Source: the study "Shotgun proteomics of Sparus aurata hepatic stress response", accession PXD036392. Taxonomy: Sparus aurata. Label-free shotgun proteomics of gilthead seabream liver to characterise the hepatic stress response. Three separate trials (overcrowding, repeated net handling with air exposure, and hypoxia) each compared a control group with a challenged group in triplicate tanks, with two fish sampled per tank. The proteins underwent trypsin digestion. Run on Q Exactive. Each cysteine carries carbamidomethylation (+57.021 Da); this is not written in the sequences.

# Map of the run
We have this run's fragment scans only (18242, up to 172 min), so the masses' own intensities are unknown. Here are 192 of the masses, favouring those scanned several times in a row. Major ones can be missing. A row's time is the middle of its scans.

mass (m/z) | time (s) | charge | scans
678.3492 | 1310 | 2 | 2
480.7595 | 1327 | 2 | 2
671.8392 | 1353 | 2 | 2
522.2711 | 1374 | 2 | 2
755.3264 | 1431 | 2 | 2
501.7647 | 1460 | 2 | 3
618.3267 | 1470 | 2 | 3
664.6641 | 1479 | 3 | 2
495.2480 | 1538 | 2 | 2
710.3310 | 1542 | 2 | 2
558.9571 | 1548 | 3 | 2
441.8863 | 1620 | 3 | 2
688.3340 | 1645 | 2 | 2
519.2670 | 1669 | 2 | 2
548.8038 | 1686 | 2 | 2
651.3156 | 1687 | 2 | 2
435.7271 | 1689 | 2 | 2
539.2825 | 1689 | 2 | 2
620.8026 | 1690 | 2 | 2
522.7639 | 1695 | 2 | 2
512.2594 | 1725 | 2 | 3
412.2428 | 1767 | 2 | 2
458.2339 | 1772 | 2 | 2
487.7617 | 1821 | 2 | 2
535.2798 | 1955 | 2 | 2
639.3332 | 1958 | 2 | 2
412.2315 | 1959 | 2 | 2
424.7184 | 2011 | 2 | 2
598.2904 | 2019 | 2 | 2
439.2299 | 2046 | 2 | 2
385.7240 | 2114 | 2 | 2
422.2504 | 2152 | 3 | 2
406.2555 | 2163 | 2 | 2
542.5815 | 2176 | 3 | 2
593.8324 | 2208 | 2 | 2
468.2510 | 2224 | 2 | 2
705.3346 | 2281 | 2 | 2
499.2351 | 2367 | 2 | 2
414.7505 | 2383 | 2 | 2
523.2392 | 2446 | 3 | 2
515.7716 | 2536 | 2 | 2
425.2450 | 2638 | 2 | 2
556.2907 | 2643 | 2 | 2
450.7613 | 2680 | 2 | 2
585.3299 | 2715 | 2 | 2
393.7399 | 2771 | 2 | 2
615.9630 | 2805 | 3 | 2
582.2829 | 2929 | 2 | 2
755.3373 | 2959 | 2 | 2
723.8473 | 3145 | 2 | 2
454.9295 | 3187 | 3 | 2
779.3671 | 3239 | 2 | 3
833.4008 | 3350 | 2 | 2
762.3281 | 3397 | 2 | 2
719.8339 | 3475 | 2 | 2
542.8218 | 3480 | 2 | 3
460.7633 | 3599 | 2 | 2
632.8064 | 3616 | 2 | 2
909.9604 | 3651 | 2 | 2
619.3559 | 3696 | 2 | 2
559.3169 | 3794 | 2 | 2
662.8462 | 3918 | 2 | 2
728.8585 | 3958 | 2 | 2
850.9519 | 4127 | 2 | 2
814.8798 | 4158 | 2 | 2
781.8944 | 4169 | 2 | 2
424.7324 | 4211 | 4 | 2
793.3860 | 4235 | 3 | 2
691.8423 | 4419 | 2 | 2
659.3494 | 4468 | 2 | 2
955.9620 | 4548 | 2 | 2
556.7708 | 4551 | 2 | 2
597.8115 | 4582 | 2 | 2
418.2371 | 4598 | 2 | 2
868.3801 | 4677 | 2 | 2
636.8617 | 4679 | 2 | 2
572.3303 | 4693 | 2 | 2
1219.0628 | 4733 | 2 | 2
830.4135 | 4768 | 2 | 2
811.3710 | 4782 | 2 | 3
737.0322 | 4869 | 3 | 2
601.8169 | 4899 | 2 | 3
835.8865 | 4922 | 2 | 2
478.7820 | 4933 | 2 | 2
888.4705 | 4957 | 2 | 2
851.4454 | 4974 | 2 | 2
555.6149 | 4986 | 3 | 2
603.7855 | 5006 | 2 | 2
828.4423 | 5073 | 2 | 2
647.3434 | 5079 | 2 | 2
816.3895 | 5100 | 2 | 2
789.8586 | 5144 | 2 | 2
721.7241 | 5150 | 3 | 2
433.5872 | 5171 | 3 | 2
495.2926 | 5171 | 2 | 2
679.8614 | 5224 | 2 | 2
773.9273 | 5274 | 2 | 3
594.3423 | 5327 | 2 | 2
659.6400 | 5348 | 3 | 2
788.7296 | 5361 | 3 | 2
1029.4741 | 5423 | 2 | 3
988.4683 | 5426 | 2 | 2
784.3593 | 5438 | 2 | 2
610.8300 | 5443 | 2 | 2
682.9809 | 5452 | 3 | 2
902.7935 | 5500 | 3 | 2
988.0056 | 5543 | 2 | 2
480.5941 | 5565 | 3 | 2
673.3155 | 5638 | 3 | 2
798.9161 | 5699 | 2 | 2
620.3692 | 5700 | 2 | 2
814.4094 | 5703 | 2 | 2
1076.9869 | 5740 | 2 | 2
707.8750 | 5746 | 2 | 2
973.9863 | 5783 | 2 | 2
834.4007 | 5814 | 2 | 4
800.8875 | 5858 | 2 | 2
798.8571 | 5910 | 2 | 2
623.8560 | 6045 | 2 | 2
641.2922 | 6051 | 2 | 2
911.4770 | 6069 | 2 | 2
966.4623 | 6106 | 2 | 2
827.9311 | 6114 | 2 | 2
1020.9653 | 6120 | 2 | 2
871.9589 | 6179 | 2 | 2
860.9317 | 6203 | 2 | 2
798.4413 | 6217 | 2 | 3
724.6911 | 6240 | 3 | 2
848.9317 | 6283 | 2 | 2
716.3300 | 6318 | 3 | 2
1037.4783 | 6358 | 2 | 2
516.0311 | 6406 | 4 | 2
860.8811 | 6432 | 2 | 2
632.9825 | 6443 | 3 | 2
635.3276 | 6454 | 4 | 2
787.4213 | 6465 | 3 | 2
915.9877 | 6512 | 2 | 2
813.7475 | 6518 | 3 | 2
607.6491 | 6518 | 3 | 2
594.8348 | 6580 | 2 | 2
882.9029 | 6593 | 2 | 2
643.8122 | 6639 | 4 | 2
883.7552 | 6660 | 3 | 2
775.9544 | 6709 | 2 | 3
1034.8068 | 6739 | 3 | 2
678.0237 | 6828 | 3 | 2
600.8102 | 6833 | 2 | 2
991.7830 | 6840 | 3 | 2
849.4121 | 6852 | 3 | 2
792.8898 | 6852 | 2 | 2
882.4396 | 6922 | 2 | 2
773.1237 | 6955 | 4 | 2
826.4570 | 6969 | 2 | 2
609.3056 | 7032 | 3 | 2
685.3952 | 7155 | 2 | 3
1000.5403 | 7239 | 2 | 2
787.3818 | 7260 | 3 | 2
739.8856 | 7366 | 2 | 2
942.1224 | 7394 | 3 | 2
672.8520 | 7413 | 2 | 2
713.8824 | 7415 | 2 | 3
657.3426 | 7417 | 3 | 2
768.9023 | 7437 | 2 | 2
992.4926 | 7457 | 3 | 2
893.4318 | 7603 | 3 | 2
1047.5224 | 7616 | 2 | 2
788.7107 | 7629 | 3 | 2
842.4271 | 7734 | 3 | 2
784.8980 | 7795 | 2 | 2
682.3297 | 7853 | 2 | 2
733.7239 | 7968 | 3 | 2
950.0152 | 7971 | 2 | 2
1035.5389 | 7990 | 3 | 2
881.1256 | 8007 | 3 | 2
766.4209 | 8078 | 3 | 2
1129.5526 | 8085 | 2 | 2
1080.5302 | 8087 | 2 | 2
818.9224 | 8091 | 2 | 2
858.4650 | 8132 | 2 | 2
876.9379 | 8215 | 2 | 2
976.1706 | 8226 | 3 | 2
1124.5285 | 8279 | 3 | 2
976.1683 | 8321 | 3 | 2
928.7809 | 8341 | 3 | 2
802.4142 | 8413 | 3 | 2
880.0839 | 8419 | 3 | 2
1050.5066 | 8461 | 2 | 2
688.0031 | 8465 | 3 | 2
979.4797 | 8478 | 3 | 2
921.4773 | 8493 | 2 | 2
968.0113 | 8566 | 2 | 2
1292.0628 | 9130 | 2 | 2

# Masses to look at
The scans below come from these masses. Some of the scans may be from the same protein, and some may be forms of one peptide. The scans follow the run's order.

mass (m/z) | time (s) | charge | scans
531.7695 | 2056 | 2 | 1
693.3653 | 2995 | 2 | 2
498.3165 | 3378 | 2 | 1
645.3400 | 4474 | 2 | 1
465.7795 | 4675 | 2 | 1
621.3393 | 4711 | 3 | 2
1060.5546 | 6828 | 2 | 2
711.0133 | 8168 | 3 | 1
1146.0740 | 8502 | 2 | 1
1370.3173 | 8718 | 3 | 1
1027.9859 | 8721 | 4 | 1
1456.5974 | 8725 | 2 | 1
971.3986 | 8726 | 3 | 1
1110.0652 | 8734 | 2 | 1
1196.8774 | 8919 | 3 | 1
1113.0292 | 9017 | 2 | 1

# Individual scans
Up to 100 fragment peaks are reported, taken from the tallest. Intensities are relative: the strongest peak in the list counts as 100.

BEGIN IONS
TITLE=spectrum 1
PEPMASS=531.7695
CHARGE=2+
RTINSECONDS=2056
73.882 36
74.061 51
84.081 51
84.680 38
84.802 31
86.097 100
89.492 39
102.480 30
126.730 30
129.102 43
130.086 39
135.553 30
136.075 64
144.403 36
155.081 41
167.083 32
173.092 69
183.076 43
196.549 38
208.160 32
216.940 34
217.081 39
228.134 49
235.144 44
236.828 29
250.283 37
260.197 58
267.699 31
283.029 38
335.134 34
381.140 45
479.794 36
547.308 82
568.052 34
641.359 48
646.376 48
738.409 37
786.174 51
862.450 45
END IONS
Possible identities:
1. EATDVASEIK (highly likely)
From: Nucleolar protein 56 (NOP56, A0A671U415)
Fragment assignments: [(74.061, "Imm-T"), (84.081, "Imm-K-17"), (86.097, "Imm-L/I"), (129.102, "y1-18"), (130.086, "y1-17"), (173.092, "a2"), (183.076, "b2-18"), (260.197, "y2"), (547.308, "y5"), (646.376, "y6"), (862.450, "y8")]

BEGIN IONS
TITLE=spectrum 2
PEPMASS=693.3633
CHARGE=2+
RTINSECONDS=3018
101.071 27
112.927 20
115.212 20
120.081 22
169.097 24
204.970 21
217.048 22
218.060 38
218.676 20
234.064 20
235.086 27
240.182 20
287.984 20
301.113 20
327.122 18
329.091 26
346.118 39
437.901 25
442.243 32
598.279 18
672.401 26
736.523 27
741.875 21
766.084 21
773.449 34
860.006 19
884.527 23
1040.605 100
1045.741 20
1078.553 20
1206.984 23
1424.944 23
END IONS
Possible identities:
1. CGQPAVTPLVTSR (highly likely)
From: Elastase 2 like (LOC115584357, A0A671X6W7)
Fragment assignments: [(101.071, "Imm-Q"), (218.060, "b2"), (329.091, "b3-17"), (346.118, "b3"), (672.401, "y6"), (773.449, "y7"), (1040.605, "y10")]

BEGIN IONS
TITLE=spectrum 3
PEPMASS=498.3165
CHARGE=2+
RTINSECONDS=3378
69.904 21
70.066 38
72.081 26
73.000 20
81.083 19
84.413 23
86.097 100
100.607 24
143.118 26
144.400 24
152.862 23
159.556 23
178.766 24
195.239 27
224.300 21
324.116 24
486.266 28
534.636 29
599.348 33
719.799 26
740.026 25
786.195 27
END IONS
Possible identities:
1. AVILIGGPQK (about even)
From: GDP-mannose pyrophosphorylase Aa (GMPPA, A0A671XKA4), if the peptide is right
Fragment assignments: [(70.066, "Imm-P"), (72.081, "Imm-V"), (86.097, "Imm-L/I"), (143.118, "a2"), (486.266, "y5"), (599.348, "y6")]

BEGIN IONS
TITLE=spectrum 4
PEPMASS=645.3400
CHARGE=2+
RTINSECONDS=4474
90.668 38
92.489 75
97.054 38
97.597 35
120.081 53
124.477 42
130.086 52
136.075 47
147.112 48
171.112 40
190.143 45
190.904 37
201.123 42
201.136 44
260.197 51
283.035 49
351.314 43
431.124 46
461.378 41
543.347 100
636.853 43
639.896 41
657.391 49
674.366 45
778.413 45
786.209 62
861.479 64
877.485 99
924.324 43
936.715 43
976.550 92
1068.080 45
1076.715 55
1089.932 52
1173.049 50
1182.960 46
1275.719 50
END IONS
Possible identities:
1. LGEEGFNPSVIK (almost certain)
From: long-chain-fatty-acid--CoA ligase (LOC115579707, A0A671XXF9)
Fragment assignments: [(120.081, "Imm-F"), (130.086, "y1-17"), (147.112, "y1"), (171.112, "b2"), (260.197, "y2"), (543.347, "y5"), (657.391, "y6"), (861.479, "y8")]

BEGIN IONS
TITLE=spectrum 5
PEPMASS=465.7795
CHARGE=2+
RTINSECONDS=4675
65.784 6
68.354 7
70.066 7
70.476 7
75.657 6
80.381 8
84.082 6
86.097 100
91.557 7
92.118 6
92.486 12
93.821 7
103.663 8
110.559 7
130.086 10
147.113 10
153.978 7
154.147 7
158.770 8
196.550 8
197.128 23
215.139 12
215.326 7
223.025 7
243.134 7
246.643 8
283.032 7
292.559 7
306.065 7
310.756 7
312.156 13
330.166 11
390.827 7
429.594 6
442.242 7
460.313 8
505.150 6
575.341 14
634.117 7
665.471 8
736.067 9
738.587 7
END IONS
Possible identities:
1. ELLDTIVK (more likely than not)
From: Histidine ammonia-lyase (HAL, A0A671U271), if the peptide is right
Fragment assignments: [(84.082, "Imm-K-17"), (86.097, "Imm-L/I"), (130.086, "y1-17"), (147.113, "y1"), (215.139, "a2"), (243.134, "b2"), (312.156, "internal LDT-18"), (330.166, "internal LDT"), (460.313, "y4"), (575.341, "y5")]

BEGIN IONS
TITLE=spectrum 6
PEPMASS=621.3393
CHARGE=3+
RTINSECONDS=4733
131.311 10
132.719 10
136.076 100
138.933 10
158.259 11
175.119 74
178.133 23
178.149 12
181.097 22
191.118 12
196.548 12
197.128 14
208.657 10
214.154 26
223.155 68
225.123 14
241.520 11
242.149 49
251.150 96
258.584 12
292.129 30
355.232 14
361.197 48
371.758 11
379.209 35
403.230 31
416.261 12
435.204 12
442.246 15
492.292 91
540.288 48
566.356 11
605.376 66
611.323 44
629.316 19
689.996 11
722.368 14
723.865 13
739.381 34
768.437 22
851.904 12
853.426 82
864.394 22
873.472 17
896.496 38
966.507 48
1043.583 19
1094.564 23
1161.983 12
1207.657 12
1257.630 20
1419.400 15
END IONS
Possible identities:
1. HLQIIYQINQAHLDR (almost certain)
From: Alpha-1,4 glucan phosphorylase (PYGL, A0A671WEA0)
Fragment assignments: [(136.076, "Imm-Y"), (175.119, "y1"), (214.154, "internal LQ-28"), (223.155, "a2"), (242.149, "internal LQ"), (251.150, "b2"), (292.129, "internal YQ"), (355.232, "internal LQI"), (361.197, "b3-18"), (379.209, "b3"), (403.230, "y3"), (492.292, "b4"), (540.288, "y4"), (605.376, "b5"), (611.323, "y5"), (629.316, "y10(2+)"), (739.381, "y6"), (768.437, "b6"), (853.426, "y7"), (896.496, "b7"), (966.507, "y8"), (1094.564, "y9"), (1257.630, "y10")]

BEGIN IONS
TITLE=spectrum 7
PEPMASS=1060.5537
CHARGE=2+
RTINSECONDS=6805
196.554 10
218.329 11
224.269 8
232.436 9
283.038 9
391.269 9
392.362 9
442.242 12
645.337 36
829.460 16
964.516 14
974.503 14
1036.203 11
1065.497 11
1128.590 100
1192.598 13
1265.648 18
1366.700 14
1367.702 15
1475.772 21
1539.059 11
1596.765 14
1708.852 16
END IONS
Possible identities:
1. VAIQLNDTHPAMAIPELMR (highly likely)
From: Alpha-1,4 glucan phosphorylase (PYGL, A0A671WEA0)
Fragment assignments: [(645.337, "y5"), (829.460, "y7"), (974.503, "b9-18"), (1128.590, "y10"), (1265.648, "y11"), (1366.700, "y12"), (1367.702, "y12 isotope"), (1475.772, "b14"), (1708.852, "y15")]

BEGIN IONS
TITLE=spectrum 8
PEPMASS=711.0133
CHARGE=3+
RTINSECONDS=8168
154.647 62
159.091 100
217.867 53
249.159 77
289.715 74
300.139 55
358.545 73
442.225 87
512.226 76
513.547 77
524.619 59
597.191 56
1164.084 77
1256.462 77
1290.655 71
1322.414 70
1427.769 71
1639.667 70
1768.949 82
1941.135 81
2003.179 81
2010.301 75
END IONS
Possible identities: not identified

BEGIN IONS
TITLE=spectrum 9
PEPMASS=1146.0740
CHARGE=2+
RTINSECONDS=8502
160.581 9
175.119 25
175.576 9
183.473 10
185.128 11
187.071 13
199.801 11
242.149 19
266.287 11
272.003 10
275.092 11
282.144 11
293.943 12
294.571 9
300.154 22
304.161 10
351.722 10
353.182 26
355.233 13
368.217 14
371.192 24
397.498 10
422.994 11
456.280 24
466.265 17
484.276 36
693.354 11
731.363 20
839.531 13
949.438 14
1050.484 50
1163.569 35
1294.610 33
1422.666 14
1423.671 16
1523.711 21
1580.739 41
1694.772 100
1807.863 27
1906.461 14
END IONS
Possible identities:
1. EGLALINGTQMITSMGAEAVER (almost certain)
From: Histidine ammonia-lyase (HAL, A0A671U271)
Fragment assignments: [(175.119, "y1"), (185.128, "internal LA"), (187.071, "b2"), (242.149, "internal GLA"), (282.144, "b3-18"), (300.154, "b3"), (304.161, "y2"), (353.182, "b4-18"), (355.233, "internal GLAL"), (371.192, "b4"), (456.280, "a5"), (466.265, "b5-18"), (484.276, "b5"), (731.363, "y7"), (949.438, "y9"), (1050.484, "y10"), (1163.569, "y11"), (1294.610, "y12"), (1422.666, "y13"), (1423.671, "y13 isotope"), (1523.711, "y14"), (1580.739, "y15"), (1694.772, "y16"), (1807.863, "y17")]

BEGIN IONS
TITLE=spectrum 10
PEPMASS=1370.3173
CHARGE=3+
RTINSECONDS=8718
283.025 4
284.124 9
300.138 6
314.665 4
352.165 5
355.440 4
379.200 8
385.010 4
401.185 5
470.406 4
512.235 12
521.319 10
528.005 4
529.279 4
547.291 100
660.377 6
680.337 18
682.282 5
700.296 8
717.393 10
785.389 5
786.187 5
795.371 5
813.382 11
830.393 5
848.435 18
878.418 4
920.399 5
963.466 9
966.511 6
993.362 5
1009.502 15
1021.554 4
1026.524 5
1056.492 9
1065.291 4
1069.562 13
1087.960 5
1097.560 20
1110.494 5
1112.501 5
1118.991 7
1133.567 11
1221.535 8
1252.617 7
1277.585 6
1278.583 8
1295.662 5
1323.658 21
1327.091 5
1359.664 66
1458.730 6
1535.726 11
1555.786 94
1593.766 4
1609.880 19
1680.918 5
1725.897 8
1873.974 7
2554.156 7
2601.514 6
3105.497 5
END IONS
Possible identities:
1. APVPRPGYQMPEPDGCSSYFFGLPVPEGLDMGIPAMTK (highly likely)
From: Group XIIB secretory phospholipase A2-like protein (PLA2G12B, A0A671TP37)
Fragment assignments: [(284.124, "internal PEG"), (300.138, "internal PAM"), (352.165, "internal FFG"), (379.200, "y3"), (401.185, "internal PAMT"), (512.235, "internal PEGLD"), (521.319, "b5"), (529.279, "y5-18"), (547.291, "y5"), (660.377, "y6"), (680.337, "y13(2+)"), (717.393, "y7"), (848.435, "y8"), (920.399, "b17(2+)"), (963.466, "y9"), (966.511, "b9"), (1069.562, "a10"), (1097.560, "b10"), (1118.991, "b20(2+)"), (1133.567, "y11"), (1277.585, "b23(2+)"), (1295.662, "a12"), (1323.658, "b12"), (1359.664, "y13"), (1458.730, "y14"), (1535.726, "b14"), (1555.786, "y15"), (1725.897, "y17"), (2554.156, "b23")]

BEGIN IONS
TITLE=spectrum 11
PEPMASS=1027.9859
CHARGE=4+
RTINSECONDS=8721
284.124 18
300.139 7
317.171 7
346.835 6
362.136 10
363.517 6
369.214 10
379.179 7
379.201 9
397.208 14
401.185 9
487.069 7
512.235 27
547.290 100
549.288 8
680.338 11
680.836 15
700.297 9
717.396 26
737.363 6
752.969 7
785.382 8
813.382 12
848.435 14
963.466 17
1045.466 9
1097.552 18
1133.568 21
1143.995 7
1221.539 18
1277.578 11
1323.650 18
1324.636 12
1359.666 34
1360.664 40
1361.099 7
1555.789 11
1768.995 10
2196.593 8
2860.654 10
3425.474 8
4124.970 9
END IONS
Same neutral mass as scan 10, in a different charge state and at about the same time. Recurring here: scan 10's y5, y7, y8, y9, y11, y13, y13(2+) and y15.
Possible identities:
1. APVPRPGYQMPEPDGCSSYFFGLPVPEGLDMGIPAMTK (highly likely)
From: Group XIIB secretory phospholipase A2-like protein (PLA2G12B, A0A671TP37)
Fragment assignments: [(284.124, "internal PEG"), (300.139, "internal PAM"), (379.201, "y3"), (397.208, "internal PEGL"), (401.185, "internal PAMT"), (512.235, "internal PEGLD"), (547.290, "y5"), (549.288, "b10(2+)"), (680.338, "y13(2+)"), (680.836, "y13(2+) isotope"), (717.396, "y7"), (848.435, "y8"), (963.466, "y9"), (1045.466, "b19(2+)"), (1097.552, "b10"), (1133.568, "y11"), (1277.578, "b23(2+)"), (1323.650, "b12"), (1359.666, "y13"), (1360.664, "y13 isotope"), (1555.789, "y15")]

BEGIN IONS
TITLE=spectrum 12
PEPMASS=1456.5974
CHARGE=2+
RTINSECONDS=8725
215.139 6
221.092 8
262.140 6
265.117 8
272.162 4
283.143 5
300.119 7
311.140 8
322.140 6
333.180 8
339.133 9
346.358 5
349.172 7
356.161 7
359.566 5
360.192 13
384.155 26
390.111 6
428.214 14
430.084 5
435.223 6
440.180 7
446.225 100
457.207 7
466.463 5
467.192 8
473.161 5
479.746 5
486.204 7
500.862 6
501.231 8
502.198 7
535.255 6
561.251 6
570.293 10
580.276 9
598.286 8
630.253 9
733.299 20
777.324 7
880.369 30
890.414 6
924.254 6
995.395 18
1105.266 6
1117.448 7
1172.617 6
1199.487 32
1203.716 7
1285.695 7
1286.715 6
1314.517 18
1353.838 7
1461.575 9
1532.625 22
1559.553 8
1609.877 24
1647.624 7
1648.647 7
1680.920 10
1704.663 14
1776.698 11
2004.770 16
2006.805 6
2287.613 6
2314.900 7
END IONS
Possible identities:
1. LTYGYYFGGDAGDAFDGFDFGDDPSDK (almost certain)
From: Fibrinogen gamma chain (FGG, A0A671YIN0)
Fragment assignments: [(215.139, "b2"), (221.092, "internal YG"), (262.140, "y2"), (265.117, "internal TY"), (283.143, "internal YF-28"), (300.119, "internal DPS"), (311.140, "internal YF"), (322.140, "internal TYG"), (349.172, "y3"), (360.192, "b3-18"), (384.155, "internal YGY"), (428.214, "y4-18"), (435.223, "b4"), (446.225, "y4"), (467.192, "internal FDGF"), (561.251, "y5"), (570.293, "a5"), (580.276, "b5-18"), (598.286, "b5"), (733.299, "y7"), (880.369, "y8"), (890.414, "b7-18"), (995.395, "y9"), (1199.487, "y11"), (1314.517, "y12"), (1461.575, "y13"), (1532.625, "y14"), (1704.663, "y16"), (2004.770, "y20"), (2314.900, "y22")]

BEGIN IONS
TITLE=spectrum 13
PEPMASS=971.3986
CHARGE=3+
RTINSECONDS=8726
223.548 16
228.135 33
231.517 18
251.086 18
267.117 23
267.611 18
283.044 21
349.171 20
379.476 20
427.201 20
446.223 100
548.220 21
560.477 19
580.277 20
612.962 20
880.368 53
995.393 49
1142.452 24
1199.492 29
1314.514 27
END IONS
The same neutral mass as scan 12, at another charge and at about the same time. Recurring here: that scan's y3, y4, y8, y9, y11 and y12.
Possible identities:
1. LTYGYYFGGDAGDAFDGFDFGDDPSDK (highly likely)
From: Fibrinogen gamma chain (FGG, A0A671YIN0)
Fragment assignments: [(349.171, "y3"), (446.223, "y4"), (580.277, "b5-18"), (880.368, "y8"), (995.393, "y9"), (1142.452, "y10"), (1199.492, "y11"), (1314.514, "y12")]

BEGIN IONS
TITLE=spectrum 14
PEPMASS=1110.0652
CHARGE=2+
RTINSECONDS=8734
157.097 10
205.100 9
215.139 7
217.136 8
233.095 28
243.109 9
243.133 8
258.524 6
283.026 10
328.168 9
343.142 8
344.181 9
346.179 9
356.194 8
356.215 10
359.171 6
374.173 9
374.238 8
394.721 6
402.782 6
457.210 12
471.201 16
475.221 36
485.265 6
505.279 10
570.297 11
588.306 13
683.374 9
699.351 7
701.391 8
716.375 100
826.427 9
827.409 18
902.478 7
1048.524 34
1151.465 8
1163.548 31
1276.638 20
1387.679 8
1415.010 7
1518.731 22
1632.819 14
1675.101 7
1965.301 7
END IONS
Possible identities:
1. TMLELLNQLDGFQPNMQVK (almost certain)
From: Proteasome 26S subunit, ATPase 3 (PSMC3, A0A671U207)
Fragment assignments: [(205.100, "a2"), (215.139, "internal LE-28"), (233.095, "b2"), (243.109, "internal NQ"), (243.133, "internal LE"), (328.168, "b3-18"), (343.142, "internal PNM"), (346.179, "b3"), (356.194, "internal LNQ"), (356.215, "internal LEL"), (359.171, "internal MQV"), (374.173, "internal MLE"), (374.238, "y3"), (457.210, "b4-18"), (471.201, "internal QPNM"), (475.221, "b4"), (505.279, "y4"), (570.297, "b5-18"), (588.306, "b5"), (683.374, "b6-18"), (699.351, "y6-17"), (701.391, "b6"), (716.375, "y6"), (827.409, "y7-17"), (1048.524, "y9"), (1163.548, "y10"), (1276.638, "y11"), (1518.731, "y13")]

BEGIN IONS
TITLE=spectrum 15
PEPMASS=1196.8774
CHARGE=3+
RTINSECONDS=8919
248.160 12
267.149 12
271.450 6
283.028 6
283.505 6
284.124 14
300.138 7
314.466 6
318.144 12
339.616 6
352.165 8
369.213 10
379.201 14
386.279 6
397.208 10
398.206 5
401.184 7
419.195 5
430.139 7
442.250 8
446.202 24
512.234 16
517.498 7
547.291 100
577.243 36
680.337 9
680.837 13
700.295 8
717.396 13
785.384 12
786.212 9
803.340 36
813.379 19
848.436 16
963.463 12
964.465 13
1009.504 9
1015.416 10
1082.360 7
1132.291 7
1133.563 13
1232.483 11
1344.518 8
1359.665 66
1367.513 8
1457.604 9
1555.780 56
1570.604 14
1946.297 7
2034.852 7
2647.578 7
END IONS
Compared with scan 11, this peptide measures about 520.30 Da lighter. Shared peaks include that scan's y5, y7, y8, y9, y11, y13, y13(2+) and y15. Shifted by that mass: that scan's b10 to 577.243 (b5 here), b12 to 803.340 (b7 here).
Possible identities:
1. PGYQMPEPDGCSSYFFGLPVPEGLDMGIPAMTK (highly likely)
From: Group XIIB secretory phospholipase A2-like protein (PLA2G12B, A0A671TP37)
Fragment assignments: [(248.160, "y2"), (284.124, "internal PEG"), (300.138, "b3-18"), (318.144, "b3"), (352.165, "internal FFG"), (379.201, "y3"), (397.208, "internal PEGL"), (401.184, "internal PAMT"), (430.139, "internal PDGC"), (446.202, "b4"), (512.234, "internal PEGLD"), (547.291, "y5"), (577.243, "b5"), (680.337, "y13(2+)"), (680.837, "y13(2+) isotope"), (717.396, "y7"), (803.340, "b7"), (848.436, "y8"), (963.463, "y9"), (964.465, "y9 isotope"), (1015.416, "b9"), (1133.563, "y11"), (1359.665, "y13"), (1555.780, "y15")]

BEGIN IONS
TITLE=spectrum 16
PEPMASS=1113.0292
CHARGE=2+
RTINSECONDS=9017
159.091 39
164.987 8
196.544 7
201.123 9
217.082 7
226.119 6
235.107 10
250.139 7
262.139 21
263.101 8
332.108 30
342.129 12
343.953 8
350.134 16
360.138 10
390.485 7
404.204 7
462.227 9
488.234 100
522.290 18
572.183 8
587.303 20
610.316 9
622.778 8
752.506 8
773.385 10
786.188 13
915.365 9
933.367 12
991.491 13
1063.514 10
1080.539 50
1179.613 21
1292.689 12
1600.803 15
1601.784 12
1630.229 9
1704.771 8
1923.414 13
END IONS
Possible identities:
1. SEDITEEELVGLMEQFVEK (highly likely)
From: carbonyl reductase (NADPH) (K7P680)
Fragment assignments: [(217.082, "b2"), (332.108, "b3"), (342.129, "internal TEE-18"), (360.138, "internal TEE"), (522.290, "y4"), (915.365, "b8-18"), (933.367, "b8"), (1063.514, "y9-17"), (1080.539, "y9"), (1179.613, "y10"), (1292.689, "y11")]

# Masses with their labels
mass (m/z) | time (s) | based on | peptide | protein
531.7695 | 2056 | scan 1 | EATDVASEIK | NOP56
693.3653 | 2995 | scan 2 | CGQPAVTPLVTSR | Elastase 2 like (A0A671X6W7)
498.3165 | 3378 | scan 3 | AVILIGGPQK (uncertain) | GMPPA, if the peptide is right
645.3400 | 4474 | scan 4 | LGEEGFNPSVIK | long-chain-fatty-acid--CoA ligase (A0A671XXF9)
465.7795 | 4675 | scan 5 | ELLDTIVK (uncertain) | HAL, if the peptide is right
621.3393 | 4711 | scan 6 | HLQIIYQINQAHLDR | PYGL
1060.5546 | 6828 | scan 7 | VAIQLNDTHPAMAIPELMR | PYGL
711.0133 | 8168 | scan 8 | unassigned | -
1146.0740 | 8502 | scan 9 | EGLALINGTQMITSMGAEAVER | HAL
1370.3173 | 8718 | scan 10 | APVPRPGYQMPEPDGCSSYFFGLPVPEGLDMGIPAMTK | PLA2G12B
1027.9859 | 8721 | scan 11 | APVPRPGYQMPEPDGCSSYFFGLPVPEGLDMGIPAMTK | PLA2G12B
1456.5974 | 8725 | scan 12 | LTYGYYFGGDAGDAFDGFDFGDDPSDK | FGG
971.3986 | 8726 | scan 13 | LTYGYYFGGDAGDAFDGFDFGDDPSDK | FGG
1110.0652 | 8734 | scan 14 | TMLELLNQLDGFQPNMQVK | PSMC3
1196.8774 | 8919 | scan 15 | PGYQMPEPDGCSSYFFGLPVPEGLDMGIPAMTK | PLA2G12B
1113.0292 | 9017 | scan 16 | SEDITEEELVGLMEQFVEK | carbonyl reductase (NADPH) (K7P680)

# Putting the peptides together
- Scans 6 and 7: 2 peptides of Alpha-1,4 glucan phosphorylase (PYGL, A0A671WEA0). These scans cover residues 332-350 and 398-412 of its 853 residues.
- Scans 10, 11 and 15: 2 peptides of Group XIIB secretory phospholipase A2-like protein (PLA2G12B, A0A671TP37). These scans cover residues 92-129 of its 213 residues.